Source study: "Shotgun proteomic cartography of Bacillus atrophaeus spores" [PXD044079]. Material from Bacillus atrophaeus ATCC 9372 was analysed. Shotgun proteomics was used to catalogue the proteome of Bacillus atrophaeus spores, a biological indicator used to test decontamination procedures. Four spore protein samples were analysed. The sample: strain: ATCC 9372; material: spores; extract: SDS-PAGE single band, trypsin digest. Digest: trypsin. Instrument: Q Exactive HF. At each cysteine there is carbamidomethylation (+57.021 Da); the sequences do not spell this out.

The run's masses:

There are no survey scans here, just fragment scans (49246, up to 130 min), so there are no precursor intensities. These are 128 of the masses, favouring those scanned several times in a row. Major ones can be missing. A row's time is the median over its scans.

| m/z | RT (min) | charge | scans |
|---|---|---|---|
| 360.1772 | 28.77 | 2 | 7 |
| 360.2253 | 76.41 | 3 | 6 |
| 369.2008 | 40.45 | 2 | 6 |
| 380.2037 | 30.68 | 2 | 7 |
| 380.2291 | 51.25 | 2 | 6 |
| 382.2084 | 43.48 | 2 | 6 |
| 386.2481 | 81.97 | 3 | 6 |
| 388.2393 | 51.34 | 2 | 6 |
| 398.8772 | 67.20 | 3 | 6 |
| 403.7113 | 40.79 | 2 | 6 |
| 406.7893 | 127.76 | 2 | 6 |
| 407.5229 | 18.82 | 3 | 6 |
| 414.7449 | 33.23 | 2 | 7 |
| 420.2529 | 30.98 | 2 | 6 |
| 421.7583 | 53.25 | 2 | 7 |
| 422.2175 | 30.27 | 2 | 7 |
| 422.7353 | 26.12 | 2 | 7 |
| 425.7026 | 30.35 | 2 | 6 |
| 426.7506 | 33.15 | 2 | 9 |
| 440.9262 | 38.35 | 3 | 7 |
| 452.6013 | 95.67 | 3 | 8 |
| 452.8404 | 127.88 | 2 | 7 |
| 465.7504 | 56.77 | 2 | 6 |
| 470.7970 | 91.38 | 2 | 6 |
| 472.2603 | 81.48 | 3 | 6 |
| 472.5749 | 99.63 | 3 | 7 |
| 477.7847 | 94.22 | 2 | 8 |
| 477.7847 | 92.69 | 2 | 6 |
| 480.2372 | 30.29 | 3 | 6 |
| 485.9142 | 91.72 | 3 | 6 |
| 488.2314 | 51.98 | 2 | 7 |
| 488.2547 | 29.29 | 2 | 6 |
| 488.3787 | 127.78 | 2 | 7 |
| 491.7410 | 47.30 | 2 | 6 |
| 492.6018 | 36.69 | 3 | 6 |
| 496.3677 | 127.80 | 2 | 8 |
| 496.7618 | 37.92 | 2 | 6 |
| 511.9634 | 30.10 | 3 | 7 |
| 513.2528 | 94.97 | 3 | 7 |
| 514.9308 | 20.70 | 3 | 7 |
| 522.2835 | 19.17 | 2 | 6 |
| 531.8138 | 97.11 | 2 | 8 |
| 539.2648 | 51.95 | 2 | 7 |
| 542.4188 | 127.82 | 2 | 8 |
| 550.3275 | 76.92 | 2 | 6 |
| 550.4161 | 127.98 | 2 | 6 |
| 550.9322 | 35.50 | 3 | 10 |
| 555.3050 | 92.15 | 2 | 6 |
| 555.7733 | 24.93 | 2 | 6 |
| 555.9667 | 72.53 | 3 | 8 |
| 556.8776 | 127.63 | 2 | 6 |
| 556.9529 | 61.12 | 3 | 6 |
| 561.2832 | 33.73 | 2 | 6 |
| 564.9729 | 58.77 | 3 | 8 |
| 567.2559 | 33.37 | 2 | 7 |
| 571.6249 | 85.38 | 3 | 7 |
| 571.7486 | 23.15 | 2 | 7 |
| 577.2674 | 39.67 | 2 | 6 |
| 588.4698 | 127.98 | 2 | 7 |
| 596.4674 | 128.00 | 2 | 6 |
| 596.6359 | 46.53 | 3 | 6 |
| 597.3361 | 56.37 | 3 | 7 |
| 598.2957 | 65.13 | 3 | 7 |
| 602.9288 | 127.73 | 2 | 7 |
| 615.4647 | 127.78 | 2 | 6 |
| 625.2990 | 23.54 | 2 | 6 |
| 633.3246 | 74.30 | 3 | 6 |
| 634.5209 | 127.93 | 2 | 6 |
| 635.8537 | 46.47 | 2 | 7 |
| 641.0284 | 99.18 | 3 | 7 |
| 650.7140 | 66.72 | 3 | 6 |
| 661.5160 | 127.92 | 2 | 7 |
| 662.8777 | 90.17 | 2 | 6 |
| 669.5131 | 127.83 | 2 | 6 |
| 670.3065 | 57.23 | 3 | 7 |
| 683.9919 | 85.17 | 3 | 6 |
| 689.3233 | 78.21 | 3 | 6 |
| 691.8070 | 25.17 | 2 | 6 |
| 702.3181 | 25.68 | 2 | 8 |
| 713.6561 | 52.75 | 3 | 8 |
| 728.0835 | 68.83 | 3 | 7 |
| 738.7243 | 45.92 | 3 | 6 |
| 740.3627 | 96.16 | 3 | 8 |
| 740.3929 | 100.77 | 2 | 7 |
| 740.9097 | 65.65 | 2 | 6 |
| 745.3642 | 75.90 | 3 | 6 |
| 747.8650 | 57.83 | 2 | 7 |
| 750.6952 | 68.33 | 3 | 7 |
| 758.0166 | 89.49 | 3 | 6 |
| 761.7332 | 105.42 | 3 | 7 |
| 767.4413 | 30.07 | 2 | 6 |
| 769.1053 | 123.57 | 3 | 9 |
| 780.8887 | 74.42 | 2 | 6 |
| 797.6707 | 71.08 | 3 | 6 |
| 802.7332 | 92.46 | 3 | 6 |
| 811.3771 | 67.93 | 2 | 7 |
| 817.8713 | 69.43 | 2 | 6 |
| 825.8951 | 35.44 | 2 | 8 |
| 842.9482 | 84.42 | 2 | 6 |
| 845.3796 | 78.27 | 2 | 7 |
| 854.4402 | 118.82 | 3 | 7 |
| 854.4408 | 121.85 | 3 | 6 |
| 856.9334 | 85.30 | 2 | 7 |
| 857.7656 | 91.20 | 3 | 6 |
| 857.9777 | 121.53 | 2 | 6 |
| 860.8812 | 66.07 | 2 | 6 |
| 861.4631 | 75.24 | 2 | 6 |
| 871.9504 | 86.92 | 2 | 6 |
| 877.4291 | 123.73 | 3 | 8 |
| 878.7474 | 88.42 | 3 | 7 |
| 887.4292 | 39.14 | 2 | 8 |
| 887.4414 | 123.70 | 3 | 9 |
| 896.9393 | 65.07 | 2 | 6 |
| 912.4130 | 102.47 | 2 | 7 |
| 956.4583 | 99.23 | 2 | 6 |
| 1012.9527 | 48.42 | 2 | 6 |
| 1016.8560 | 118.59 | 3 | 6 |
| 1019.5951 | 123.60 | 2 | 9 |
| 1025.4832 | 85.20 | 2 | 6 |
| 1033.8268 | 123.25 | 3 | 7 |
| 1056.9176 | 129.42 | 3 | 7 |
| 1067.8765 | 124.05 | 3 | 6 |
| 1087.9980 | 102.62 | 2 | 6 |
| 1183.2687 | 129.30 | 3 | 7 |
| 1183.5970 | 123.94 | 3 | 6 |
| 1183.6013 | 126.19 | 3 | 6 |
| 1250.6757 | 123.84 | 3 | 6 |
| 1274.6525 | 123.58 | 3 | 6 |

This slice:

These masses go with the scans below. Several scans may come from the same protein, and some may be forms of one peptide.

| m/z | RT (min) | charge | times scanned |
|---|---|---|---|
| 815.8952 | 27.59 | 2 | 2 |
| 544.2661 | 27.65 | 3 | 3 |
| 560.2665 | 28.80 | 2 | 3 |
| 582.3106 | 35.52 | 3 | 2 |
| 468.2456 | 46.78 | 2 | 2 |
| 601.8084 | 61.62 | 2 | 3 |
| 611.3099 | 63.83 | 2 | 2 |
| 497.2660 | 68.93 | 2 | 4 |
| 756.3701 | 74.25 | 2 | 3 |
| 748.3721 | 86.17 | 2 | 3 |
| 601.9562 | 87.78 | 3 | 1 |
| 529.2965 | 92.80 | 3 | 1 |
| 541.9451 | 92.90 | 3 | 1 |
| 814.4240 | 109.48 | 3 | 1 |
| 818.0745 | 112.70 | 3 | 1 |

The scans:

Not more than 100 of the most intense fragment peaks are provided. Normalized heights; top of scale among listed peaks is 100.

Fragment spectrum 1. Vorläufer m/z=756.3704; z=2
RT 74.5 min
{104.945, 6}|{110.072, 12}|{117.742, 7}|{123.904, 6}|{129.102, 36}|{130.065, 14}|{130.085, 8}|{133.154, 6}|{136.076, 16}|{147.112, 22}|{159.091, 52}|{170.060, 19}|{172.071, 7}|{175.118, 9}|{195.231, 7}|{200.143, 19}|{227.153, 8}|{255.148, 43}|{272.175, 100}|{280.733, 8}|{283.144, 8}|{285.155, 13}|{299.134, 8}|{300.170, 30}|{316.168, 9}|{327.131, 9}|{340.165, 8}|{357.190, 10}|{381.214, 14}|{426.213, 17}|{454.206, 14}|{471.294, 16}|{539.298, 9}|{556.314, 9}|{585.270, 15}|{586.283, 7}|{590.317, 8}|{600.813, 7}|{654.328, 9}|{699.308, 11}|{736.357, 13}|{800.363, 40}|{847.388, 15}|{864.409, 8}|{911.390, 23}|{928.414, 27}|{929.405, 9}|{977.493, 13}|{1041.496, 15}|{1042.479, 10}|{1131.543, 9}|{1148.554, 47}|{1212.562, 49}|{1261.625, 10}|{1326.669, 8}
Peak assignments: y1-H2O (129.102), y1-NH3 (130.085), Y immonium (136.076), y1 (147.112), W immonium (159.091), int GN (172.071), a2 (272.175), int LGN (285.155), b2 (300.170), b3 (357.190), y3 (381.214), b4-NH3 (454.206), y5 (585.270), y12-H2O++ (654.328), y6 (699.308), y7-CH4SO (736.357), y7 (800.363), y8-NH3 (911.390), y8 (928.414), y9 (1041.496), b10 (1131.543), y11 (1212.562)
Suggested sequence: WLGNLQTNGM(ox)YAK (confidence 99%)

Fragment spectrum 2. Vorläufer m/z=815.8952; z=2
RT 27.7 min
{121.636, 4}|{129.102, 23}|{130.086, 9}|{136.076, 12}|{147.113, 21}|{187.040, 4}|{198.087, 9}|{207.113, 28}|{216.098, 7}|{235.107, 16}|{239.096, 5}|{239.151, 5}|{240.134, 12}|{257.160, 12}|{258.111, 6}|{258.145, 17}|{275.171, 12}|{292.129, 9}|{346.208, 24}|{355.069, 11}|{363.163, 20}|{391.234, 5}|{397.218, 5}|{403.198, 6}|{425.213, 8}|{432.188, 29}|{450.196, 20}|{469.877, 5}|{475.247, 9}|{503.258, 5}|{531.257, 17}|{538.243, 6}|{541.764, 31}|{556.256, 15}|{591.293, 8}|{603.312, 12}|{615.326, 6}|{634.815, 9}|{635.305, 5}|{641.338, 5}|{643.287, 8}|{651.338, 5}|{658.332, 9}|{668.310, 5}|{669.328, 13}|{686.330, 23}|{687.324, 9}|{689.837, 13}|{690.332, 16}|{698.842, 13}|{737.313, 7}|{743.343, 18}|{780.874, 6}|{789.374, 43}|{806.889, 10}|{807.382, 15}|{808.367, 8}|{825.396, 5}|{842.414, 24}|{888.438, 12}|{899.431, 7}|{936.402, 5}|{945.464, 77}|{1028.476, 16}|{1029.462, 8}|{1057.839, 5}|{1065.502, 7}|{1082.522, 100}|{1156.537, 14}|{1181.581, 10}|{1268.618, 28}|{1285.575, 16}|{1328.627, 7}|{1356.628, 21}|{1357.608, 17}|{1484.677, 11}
Peak assignments: y1-H2O (129.102), y1-NH3 (130.086), Y immonium (136.076), y1 (147.113), int QS-H2O (198.087), a2 (207.113), int QS (216.098), b2 (235.107), y2-H2O (257.160), y2-NH3 (258.145), y2 (275.171), int YQ (292.129), y3 (346.208), b3 (363.163), b4-H2O (432.188), b4 (450.196), y4 (475.247), b5-H2O (531.257), y10++ (541.764), y11++ (591.293), y5 (603.312), y12++ (634.815), b12++ (643.287), a6 (658.332), b6-H2O (668.310), b6 (686.330), y13-H2O++ (689.837), y13-NH3++ (690.332), y13++ (698.842), b7 (743.343), y7 (789.374), precursor-H2O++ (806.889), precursor-NH3++ (807.382), b8-NH3 (825.396), b8 (842.414), y8 (888.438), b9 (899.431), y9 (945.464), b10 (1028.476), y10-NH3 (1065.502), y10 (1082.522), b11 (1156.537), y11 (1181.581), y12 (1268.618), b12 (1285.575), a13 (1328.627), b13 (1356.628), b14 (1484.677)
Suggested sequence: AYQSVHGVGEQEAQK (confidence 99%)

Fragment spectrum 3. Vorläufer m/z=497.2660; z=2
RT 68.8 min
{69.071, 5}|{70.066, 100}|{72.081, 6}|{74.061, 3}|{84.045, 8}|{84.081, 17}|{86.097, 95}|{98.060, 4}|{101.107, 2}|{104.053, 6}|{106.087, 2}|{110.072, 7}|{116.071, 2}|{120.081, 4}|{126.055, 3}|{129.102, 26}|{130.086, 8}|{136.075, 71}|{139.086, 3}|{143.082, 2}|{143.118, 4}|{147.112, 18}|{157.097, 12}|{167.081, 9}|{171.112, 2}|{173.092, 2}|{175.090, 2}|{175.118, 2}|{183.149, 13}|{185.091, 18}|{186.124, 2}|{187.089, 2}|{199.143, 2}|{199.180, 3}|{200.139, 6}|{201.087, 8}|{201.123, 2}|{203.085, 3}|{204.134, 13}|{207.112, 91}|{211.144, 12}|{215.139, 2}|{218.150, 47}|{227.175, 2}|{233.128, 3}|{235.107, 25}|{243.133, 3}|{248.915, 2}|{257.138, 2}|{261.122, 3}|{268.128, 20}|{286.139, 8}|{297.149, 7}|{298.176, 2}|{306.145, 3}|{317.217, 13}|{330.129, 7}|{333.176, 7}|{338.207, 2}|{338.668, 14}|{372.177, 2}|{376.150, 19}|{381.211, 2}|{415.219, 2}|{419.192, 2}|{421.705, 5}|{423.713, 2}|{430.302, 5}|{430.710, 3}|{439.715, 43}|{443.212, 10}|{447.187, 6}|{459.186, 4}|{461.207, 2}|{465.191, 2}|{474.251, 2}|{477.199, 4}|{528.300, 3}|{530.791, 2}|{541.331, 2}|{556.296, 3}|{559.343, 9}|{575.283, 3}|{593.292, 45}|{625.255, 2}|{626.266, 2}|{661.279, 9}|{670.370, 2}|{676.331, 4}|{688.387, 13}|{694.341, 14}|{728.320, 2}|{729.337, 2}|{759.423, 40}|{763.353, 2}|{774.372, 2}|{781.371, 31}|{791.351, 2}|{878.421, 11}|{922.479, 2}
Peak assignments: E-H2O immonium (84.045), K-NH3 immonium (84.081), L/I immonium (86.097), K immonium (101.107), y1-H2O (129.102), y1-NH3 (130.086), Y immonium (136.075), y1 (147.112), y2-H2O (186.124), y2 (204.134), a2 (207.112), b2 (235.107), b3 (306.145), y3 (317.217), int AEE (330.129), int EEL (372.177), y4 (430.302), int AEEL (443.212), y5-H2O (541.331), y5 (559.343), y6-H2O (670.370), y6 (688.387), y7 (759.423), y8 (922.479)
Suggested sequence: AYAEELLGK (confidence 99%)

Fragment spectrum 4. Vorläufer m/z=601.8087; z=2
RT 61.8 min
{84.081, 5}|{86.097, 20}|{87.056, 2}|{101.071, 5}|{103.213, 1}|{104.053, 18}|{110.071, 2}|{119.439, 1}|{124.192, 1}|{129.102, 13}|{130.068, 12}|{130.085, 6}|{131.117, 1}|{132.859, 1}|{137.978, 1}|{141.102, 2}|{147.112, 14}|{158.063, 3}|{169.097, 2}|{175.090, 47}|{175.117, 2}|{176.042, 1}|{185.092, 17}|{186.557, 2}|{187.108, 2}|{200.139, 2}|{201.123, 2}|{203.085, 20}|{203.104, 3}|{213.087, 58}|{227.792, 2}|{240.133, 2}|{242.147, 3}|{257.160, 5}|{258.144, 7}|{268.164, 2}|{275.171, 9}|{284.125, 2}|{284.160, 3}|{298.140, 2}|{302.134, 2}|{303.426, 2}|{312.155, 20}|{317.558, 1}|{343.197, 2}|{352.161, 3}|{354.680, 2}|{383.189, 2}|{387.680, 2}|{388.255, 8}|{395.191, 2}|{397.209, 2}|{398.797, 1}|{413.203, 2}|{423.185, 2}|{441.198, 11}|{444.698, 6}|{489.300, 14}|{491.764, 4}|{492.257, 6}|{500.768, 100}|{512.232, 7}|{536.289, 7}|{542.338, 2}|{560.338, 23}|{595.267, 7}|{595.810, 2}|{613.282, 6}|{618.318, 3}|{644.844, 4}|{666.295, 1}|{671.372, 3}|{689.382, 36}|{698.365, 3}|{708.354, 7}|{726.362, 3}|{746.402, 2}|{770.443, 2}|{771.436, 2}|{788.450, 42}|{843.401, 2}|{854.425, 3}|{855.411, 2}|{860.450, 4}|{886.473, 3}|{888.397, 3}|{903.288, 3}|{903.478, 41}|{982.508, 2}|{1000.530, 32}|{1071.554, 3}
Peak assignments: K-NH3 immonium (84.081), L/I immonium (86.097), Q immonium (101.071), M immonium (104.053), y1-H2O (129.102), y1-NH3 (130.085), int AP-CO (141.102), y1 (147.112), int AP (169.097), a2 (175.090), int PD-CO (185.092), b2 (203.085), int PD (213.087), int LQ (242.147), y2-H2O (257.160), y2-NH3 (258.144), y2 (275.171), int APD (284.125), int EAT (302.134), int PDV (312.155), int TLQ (343.197), int APDV (383.189), y3 (388.255), int PDVE (441.198), y4 (489.300), y9-H2O++ (491.764), y9-NH3++ (492.257), y9++ (500.768), int PDVEA (512.232), y10++ (536.289), y5 (560.338), int PDVEAT (613.282), y6-H2O (671.372), y6 (689.382), y7-H2O (770.443), y7 (788.450), y8 (903.478), y9 (1000.530)
Suggested sequence: MAPDVEATLQK (confidence 99%)

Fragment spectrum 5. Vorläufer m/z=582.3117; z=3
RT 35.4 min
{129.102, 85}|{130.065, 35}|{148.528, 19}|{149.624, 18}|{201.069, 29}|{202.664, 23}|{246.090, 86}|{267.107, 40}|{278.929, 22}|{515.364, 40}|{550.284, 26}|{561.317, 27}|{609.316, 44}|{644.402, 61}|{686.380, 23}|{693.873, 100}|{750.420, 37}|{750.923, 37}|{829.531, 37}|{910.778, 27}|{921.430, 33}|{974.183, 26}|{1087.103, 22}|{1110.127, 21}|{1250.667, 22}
Peak assignments: y1-H2O (129.102), b2 (246.090), y4 (515.364), y5 (644.402), y11++ (693.873), y12++ (750.420), y12++ isotope (750.923), y7 (829.531)
Suggested sequence: MNIHEYQGKEVLRK (confidence 90%)

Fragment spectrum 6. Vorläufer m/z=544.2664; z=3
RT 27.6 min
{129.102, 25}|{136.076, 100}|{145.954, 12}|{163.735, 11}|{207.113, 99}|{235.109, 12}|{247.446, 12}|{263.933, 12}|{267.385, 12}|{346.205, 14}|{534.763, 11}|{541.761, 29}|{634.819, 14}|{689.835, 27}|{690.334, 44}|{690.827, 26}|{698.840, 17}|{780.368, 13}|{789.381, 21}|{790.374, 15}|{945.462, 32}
Same neutral mass as scan 2, at another charge and at about the same time. Recurring here: scan 2's b2, y3, y7, y9, y10++, y12++ and y13++.
Peak assignments: y1-H2O (129.102), Y immonium (136.076), a2 (207.113), b2 (235.109), y3 (346.205), y10++ (541.761), y12++ (634.819), y13-H2O++ (689.835), y13-NH3++ (690.334), y13++ (698.840), y14++ (780.368), y7 (789.381), y9 (945.462)
Suggested sequence: AYQSVHGVGEQEAQK (confidence 99%)

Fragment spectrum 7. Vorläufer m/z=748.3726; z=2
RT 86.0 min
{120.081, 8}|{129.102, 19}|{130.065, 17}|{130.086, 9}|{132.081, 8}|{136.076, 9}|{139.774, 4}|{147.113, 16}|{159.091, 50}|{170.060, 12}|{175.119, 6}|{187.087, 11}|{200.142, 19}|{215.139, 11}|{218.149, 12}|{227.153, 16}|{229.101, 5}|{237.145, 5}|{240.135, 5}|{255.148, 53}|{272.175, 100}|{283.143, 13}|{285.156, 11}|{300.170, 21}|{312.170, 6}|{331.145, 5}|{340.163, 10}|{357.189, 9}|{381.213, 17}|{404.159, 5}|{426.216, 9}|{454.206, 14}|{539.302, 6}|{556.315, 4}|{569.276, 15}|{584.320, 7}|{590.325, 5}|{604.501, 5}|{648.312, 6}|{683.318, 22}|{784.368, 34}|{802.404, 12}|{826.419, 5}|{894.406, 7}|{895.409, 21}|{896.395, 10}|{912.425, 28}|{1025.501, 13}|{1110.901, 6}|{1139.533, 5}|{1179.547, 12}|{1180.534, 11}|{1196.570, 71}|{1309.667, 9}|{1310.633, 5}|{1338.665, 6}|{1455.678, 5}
Against scan 1, this peptide measures about 16.00 Da lighter. The peaks in common include scan 1's b2, b3, y1 and y3. Moved by the same mass: scan 1's y5 to 569.276, y6 to 683.318, y7 to 784.368, y8 to 912.425, y9 to 1025.501.
Peak assignments: y1-H2O (129.102), y1-NH3 (130.086), Y immonium (136.076), y1 (147.113), W immonium (159.091), y2 (218.149), a2 (272.175), int LGN (285.156), b2 (300.170), b3 (357.189), y3 (381.213), int TNGM (404.159), b4-NH3 (454.206), y5 (569.276), b5 (584.320), y6 (683.318), y7 (784.368), y8-H2O (894.406), y8-NH3 (895.409), y8 (912.425), y9 (1025.501), y11-NH3 (1179.547), y11 (1196.570), y12 (1309.667)
Suggested sequence: WLGNLQTNGMYAK (confidence 99%)

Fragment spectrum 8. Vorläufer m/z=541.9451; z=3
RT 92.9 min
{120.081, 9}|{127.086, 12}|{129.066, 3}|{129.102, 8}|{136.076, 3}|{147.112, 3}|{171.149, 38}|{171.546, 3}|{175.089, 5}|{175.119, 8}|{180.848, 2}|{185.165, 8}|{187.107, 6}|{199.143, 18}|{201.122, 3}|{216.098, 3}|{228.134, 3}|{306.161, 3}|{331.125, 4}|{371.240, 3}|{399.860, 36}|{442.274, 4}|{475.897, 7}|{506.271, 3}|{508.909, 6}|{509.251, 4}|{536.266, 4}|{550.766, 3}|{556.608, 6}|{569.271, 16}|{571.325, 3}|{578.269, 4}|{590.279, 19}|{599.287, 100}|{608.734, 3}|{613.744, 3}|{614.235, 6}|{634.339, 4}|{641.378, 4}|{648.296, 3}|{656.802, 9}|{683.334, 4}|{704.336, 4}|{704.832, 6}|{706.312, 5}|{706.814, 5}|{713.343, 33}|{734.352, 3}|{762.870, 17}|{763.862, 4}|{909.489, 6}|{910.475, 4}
Peak assignments: -
Suggested sequence: no confident match

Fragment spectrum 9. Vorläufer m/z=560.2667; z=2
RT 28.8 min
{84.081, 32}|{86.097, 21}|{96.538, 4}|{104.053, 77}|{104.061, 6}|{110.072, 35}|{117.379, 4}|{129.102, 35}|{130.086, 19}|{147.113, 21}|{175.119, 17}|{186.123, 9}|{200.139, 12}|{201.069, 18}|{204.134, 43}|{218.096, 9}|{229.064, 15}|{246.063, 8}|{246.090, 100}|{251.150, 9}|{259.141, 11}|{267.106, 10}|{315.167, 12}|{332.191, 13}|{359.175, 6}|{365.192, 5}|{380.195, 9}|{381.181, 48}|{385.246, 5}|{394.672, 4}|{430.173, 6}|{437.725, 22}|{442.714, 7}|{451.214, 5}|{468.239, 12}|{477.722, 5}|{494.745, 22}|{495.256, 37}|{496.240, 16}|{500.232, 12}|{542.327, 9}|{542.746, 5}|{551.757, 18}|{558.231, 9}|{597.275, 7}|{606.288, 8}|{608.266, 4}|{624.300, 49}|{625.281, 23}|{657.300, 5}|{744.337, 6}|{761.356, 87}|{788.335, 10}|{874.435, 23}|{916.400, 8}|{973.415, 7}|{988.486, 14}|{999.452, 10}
Relative to scan 5, the neutral mass is about 625.39 Da lighter. The peaks in common include scan 5's b2. Shifted by that mass, divided by the ion's charge: that scan's y7 to 204.134 (y2 here), y11++ to 381.181 (y6++ here), y12++ to 437.725 (y7++ here).
Peak assignments: K-NH3 immonium (84.081), L/I immonium (86.097), M immonium (104.053), H immonium (110.072), y1-H2O (129.102), y1-NH3 (130.086), y1 (147.113), y2-H2O (186.123), y2 (204.134), a2 (218.096), b2-NH3 (229.064), b2 (246.090), int IH (251.150), int HE (267.106), y3-NH3 (315.167), y3 (332.191), b3 (359.175), int NIH (365.192), int IHE (380.195), y6++ (381.181), b6++ (394.672), int HEY (430.173), y7++ (437.725), a4 (468.239), y8++ (494.745), y4 (495.256), b4 (496.240), precursor-NH3++ (551.757), int HEYQ (558.231), y5-H2O (606.288), y5 (624.300), b5 (625.281), y6-NH3 (744.337), y6 (761.356), b6 (788.335), y7 (874.435), b7 (916.400), b8 (973.415), y8 (988.486)
Suggested sequence: MNIHEYQGK (confidence 99%)

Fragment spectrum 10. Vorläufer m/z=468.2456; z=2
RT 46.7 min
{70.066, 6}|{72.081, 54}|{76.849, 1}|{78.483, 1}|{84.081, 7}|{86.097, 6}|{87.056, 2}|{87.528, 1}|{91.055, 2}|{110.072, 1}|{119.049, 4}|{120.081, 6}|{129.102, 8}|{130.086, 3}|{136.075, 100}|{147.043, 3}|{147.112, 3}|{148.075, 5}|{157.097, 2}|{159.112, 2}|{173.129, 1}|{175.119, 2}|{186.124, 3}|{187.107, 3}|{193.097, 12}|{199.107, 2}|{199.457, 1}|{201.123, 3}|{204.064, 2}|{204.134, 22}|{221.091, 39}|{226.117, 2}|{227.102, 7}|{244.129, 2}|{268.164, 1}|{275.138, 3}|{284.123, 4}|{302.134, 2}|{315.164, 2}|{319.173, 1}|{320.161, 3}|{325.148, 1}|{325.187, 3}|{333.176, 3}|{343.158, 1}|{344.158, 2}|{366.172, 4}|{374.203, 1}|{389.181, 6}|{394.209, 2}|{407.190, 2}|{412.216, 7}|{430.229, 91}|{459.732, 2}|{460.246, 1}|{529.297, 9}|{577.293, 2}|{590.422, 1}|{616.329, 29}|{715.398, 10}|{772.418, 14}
Peak assignments: P immonium (70.066), V immonium (72.081), K-NH3 immonium (84.081), y1-H2O (129.102), y1-NH3 (130.086), Y immonium (136.075), y1 (147.112), int GV (157.097), y2-H2O (186.124), y2-NH3 (187.107), a2 (193.097), int PE-CO (199.107), y2 (204.134), b2 (221.091), int GVS-H2O (226.117), int PE (227.102), int GVS (244.129), int PEG (284.123), y3-H2O (315.164), b3 (320.161), y3 (333.176), b4-H2O (389.181), b4 (407.190), y4-H2O (412.216), y4 (430.229), precursor-NH3++ (459.732), y5 (529.297), y6 (616.329), y7 (715.398), y8 (772.418)
Suggested sequence: YGVSVPEGK (confidence 99%)

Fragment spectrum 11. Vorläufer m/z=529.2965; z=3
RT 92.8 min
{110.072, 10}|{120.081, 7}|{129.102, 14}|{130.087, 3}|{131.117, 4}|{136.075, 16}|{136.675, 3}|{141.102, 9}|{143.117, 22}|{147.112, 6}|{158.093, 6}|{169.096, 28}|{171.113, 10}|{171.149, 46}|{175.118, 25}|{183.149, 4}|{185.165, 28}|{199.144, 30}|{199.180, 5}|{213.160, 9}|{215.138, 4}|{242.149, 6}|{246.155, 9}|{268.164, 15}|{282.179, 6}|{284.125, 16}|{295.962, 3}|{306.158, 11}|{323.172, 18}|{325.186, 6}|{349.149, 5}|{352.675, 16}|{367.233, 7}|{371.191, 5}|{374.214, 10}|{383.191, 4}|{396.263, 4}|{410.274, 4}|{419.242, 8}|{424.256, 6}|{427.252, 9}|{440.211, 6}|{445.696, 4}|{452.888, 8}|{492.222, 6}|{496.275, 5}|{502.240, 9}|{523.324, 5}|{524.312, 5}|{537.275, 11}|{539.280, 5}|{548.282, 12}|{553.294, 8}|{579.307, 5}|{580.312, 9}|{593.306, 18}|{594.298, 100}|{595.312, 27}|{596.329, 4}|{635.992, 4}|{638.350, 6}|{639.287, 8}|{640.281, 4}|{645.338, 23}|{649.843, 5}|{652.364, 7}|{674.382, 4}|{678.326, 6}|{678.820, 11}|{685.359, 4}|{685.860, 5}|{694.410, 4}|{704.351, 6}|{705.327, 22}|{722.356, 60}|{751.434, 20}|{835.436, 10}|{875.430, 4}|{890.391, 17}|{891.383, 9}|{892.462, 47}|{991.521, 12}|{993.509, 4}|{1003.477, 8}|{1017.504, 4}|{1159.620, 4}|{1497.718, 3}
Peak assignments: Y immonium (136.075), int PA-CO (141.102), int AV-CO (143.117), y1-NH3 (158.093), int PA (169.096), int AV (171.113), a2 (171.149), y1 (175.118), b2 (199.144), int LQ (242.149), y2 (246.155), int PAV (268.164), int DPA (284.125), int PAVG (325.186), int QGY (349.149), y3 (374.214), int DPAV (383.191), b4 (427.252), y9++ (496.275), b5 (524.312), y4 (537.275), y11++ (580.312), y5 (594.298), y13-H2O++ (685.359), y13-NH3++ (685.860), b7 (694.410), y6-NH3 (705.327), y6 (722.356), b8 (751.434), y7 (835.436), y8-NH3 (875.430), y8 (892.462), y9 (991.521), y11 (1159.620)
Suggested sequence: VVIDPAVGLQGYQAR (confidence 99%)
Further peaks fit a co-eluting peptide: VLQEILGGHFGEMR (3+, m/z 529.28): b2 (213.160), y2 (306.158), y4 (492.222), y5 (639.287), y8 (890.391), y9 (1003.477)

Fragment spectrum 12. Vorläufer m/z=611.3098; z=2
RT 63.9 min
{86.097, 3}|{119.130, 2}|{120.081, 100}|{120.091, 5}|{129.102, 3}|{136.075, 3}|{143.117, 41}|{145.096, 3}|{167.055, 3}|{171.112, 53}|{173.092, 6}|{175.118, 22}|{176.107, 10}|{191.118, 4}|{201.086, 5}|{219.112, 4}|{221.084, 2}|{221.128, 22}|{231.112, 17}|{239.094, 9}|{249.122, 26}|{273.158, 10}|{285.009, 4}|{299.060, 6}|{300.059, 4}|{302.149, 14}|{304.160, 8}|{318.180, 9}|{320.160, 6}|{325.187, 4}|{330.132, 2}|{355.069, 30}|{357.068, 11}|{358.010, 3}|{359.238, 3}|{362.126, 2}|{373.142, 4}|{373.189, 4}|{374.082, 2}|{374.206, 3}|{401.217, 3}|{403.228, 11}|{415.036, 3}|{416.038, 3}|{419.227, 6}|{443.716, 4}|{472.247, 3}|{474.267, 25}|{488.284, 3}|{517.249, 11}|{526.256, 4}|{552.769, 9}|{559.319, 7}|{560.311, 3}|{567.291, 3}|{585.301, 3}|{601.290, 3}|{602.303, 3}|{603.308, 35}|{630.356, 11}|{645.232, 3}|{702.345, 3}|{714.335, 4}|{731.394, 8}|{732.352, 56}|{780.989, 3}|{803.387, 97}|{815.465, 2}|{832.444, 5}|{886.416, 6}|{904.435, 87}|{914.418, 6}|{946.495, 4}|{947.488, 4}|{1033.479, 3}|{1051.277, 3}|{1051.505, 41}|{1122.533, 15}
Peak assignments: F immonium (120.081), a2 (143.117), int TA-CO (145.096), b2 (171.112), int TA (173.092), y1 (175.118), int AF-CO (191.118), int AE (201.086), int AF (219.112), int FT-CO (221.128), int FT-H2O (231.112), int FT (249.122), int AFT-H2O (302.149), y2 (304.160), b3 (318.180), int AFT (320.160), b4-H2O (401.217), y3 (403.228), b4 (419.227), y8-H2O++ (443.716), b5-H2O (472.247), y4 (474.267), y9-H2O++ (517.249), y9++ (526.256), y10-H2O++ (552.769), y5-H2O (585.301), b6-H2O (601.290), precursor-H2O++ (602.303), y5 (603.308), y6-H2O (714.335), y6 (732.352), y7 (803.387), y8-H2O (886.416), y8 (904.435), y9-H2O (1033.479), y9 (1051.505), y10 (1122.533)
Suggested sequence: VAFTAEEAVER (confidence 99%)

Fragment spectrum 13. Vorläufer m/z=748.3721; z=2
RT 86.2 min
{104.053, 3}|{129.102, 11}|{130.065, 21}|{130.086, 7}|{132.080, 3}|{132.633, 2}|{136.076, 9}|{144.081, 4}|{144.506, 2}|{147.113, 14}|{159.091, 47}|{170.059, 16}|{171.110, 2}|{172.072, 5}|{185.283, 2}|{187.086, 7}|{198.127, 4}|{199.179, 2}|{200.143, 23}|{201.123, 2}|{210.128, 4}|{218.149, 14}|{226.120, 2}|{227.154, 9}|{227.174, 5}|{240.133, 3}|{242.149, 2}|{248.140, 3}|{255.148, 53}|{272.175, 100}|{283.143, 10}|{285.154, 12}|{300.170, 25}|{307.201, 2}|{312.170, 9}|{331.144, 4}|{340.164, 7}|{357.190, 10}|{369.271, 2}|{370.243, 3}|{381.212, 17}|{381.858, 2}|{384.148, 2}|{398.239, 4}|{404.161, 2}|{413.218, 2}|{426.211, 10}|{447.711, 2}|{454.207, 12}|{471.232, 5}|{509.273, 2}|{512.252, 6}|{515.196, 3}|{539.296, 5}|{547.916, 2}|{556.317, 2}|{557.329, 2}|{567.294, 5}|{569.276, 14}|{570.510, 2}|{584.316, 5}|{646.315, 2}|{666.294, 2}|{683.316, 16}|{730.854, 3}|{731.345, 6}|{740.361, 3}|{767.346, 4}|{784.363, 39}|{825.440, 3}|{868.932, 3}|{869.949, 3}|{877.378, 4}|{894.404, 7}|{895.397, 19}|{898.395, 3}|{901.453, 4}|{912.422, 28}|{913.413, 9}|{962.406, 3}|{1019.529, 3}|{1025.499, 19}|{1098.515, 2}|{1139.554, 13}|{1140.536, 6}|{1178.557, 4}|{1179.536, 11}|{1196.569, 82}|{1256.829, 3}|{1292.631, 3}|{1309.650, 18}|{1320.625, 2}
The same precursor as scan 7 and at about the same time. Recurring here: that scan's y3, y5, y6, y7, y8, y9, y11 and y12.
Peak assignments: M immonium (104.053), y1-H2O (129.102), y1-NH3 (130.086), Y immonium (136.076), y1 (147.113), W immonium (159.091), int GN (172.072), y2-NH3 (201.123), y2 (218.149), int LQ (242.149), a2 (272.175), int LGN (285.154), b2 (300.170), b3 (357.190), y3 (381.212), int LGNL (398.239), int TNGM (404.161), y8-H2O++ (447.711), b4-NH3 (454.207), b4 (471.232), y4 (512.252), b5-NH3 (567.294), y5 (569.276), b5 (584.316), y6-NH3 (666.294), y6 (683.316), y7 (784.363), y8-H2O (894.404), y8-NH3 (895.397), y8 (912.422), y9 (1025.499), y10 (1139.554), y11-H2O (1178.557), y11-NH3 (1179.536), y11 (1196.569), y12-NH3 (1292.631), y12 (1309.650)
Suggested sequence: WLGNLQTNGMYAK (confidence 99%)

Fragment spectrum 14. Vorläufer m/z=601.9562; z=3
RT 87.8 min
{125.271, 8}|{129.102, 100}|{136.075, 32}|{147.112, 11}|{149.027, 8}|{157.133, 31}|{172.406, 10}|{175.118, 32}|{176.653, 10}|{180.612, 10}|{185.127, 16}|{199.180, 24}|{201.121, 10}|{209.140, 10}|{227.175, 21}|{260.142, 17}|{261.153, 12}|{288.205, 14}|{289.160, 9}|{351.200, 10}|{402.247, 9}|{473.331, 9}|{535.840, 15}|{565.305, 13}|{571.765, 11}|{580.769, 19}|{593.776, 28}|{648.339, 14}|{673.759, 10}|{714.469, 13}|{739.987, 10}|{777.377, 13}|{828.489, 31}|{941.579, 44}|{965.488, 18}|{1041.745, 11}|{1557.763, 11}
Peak assignments: -
Suggested sequence: unassigned

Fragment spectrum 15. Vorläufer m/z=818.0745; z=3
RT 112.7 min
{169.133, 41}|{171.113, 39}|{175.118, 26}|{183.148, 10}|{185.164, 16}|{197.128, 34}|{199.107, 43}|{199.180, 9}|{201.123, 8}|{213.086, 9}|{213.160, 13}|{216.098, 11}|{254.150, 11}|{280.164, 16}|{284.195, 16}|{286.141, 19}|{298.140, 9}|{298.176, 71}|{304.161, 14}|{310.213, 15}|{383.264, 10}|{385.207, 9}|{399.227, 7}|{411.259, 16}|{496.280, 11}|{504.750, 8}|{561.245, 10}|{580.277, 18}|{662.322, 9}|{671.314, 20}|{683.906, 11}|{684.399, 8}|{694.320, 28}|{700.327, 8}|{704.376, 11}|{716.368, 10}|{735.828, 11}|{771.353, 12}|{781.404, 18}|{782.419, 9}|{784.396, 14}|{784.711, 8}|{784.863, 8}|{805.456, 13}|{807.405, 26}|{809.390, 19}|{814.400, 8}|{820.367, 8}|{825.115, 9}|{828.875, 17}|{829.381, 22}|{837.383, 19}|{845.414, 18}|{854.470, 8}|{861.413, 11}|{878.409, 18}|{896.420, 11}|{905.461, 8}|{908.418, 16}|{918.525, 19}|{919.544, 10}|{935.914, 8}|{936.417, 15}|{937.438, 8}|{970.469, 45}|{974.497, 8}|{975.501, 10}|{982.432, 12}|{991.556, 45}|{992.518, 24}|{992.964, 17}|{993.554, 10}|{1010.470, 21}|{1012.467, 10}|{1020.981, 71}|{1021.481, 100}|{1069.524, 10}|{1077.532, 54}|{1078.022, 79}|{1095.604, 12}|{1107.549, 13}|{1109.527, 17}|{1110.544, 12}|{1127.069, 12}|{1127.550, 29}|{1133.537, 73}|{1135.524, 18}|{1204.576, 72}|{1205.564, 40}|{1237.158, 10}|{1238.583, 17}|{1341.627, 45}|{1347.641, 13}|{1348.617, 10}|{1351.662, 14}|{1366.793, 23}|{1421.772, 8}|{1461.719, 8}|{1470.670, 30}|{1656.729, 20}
Peak assignments: -
Suggested sequence: none found
Part of the spectrum fits: TPVLGLDVWEHAYYLNYQNR (3+, m/z 817.74): y1 (175.118), b2 (199.107), b3 (298.176), b4 (411.259), y7 (970.469), y8 (1133.537), y9 (1204.576), y10 (1341.627), y11 (1470.670)

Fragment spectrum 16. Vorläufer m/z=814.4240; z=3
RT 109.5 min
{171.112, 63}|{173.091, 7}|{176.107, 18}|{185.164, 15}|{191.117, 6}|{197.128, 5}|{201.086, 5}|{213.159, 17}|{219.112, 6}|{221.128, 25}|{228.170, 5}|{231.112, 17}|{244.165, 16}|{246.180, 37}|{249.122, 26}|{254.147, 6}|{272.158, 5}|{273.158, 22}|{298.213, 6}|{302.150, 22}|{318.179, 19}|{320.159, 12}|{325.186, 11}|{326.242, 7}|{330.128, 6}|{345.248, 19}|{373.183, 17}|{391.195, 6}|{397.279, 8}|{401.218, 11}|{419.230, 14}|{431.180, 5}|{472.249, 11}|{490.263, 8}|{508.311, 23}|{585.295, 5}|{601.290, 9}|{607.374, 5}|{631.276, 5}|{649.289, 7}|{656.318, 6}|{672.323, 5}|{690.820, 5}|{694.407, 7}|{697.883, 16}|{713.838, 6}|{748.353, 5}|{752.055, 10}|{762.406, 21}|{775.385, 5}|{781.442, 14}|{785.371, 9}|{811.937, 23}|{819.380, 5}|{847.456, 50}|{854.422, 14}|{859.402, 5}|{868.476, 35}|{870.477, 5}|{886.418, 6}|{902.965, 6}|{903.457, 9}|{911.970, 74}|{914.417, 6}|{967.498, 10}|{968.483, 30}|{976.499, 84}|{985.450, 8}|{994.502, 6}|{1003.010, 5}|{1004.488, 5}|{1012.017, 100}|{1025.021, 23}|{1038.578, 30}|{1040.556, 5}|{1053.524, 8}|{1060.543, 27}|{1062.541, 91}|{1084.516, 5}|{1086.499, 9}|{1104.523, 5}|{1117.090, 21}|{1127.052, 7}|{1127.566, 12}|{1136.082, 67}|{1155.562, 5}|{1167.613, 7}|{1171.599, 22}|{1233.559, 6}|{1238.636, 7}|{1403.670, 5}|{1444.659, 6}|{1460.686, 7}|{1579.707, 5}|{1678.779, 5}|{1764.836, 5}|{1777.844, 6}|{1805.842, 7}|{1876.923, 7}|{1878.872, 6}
Against scan 12, this peptide measures about 1219.65 Da heavier. Recurring here: scan 12's b2, b3 and b4. Shifted by that mass, divided by the ion's charge: scan 12's y9++ to 1136.082 (y21++ here).
Peak assignments: b2 (171.112), int TA (173.091), int AF-CO (191.117), int AE (201.086), int AF (219.112), int FT-CO (221.128), y2-H2O (228.170), int FT-H2O (231.112), y2 (246.180), int FT (249.122), int AFT-H2O (302.150), b3 (318.179), int AFT (320.159), int AEE (330.128), y3 (345.248), int AFTA (391.195), b4-H2O (401.218), b4 (419.230), b5-H2O (472.249), b5 (490.263), y4 (508.311), b6-H2O (601.290), y5 (607.374), y6 (694.407), y13++ (697.883), b7 (748.353), y14++ (762.406), y7 (781.442), y15++ (811.937), b8 (819.380), y16++ (847.456), y8 (868.476), y17-H2O++ (902.965), y17-NH3++ (903.457), y17++ (911.970), y18-H2O++ (967.498), y18++ (976.499), y19-H2O++ (1003.010), y19++ (1012.017), y10 (1038.578), y20-H2O++ (1053.524), y20++ (1062.541), y21-H2O++ (1127.052), y21-NH3++ (1127.566), y21++ (1136.082), y11 (1167.613), y22++ (1171.599), b13 (1403.670), b14 (1460.686)
Suggested sequence: VAFTAEEAVERAEGLSSSVYVVK (confidence 99%)

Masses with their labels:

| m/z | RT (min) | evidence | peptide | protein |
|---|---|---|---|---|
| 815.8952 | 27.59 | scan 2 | AYQSVHGVGEQEAQK | Bifunctional cytochrome P450/NADPH--P450 reductase (A0ABN3Z921) |
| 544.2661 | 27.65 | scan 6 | AYQSVHGVGEQEAQK | Bifunctional cytochrome P450/NADPH--P450 reductase (A0ABN3Z921) |
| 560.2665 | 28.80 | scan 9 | MNIHEYQGK | sucC |
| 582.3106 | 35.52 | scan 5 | MNIHEYQGKEVLRK | sucC |
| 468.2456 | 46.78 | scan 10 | YGVSVPEGK | sucC |
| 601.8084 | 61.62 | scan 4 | MAPDVEATLQK | Bifunctional cytochrome P450/NADPH--P450 reductase (A0ABN3Z921) |
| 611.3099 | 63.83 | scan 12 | VAFTAEEAVER | sucC |
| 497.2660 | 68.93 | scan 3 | AYAEELLGK | sucC |
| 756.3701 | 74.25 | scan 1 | WLGNLQTNGM(ox)YAK | Bifunctional cytochrome P450/NADPH--P450 reductase (A0ABN3Z921) |
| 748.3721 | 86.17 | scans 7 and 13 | WLGNLQTNGMYAK | Bifunctional cytochrome P450/NADPH--P450 reductase (A0ABN3Z921) |
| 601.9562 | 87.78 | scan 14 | no label | - |
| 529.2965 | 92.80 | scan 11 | VVIDPAVGLQGYQAR | sucC |
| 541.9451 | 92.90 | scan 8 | no label | - |
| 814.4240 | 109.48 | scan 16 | VAFTAEEAVERAEGLSSSVYVVK | sucC |
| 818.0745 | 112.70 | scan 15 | no label | - |

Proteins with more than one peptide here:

- Scans 1, 2, 4, 6, 7 and 13: 3 peptides of Bifunctional cytochrome P450/NADPH--P450 reductase (BATR1942_01195, A0ABN3Z921). These scans cover residues 1017-1055 of its 1061 residues.
- Scans 3, 5, 9, 10, 11, 12 and 16: 7 peptides of Succinate--CoA ligase [ADP-forming] subunit beta (sucC, A0ABN3Z9V8). These scans cover residues 1-46, 71-79 and 147-161 of its 385 residues.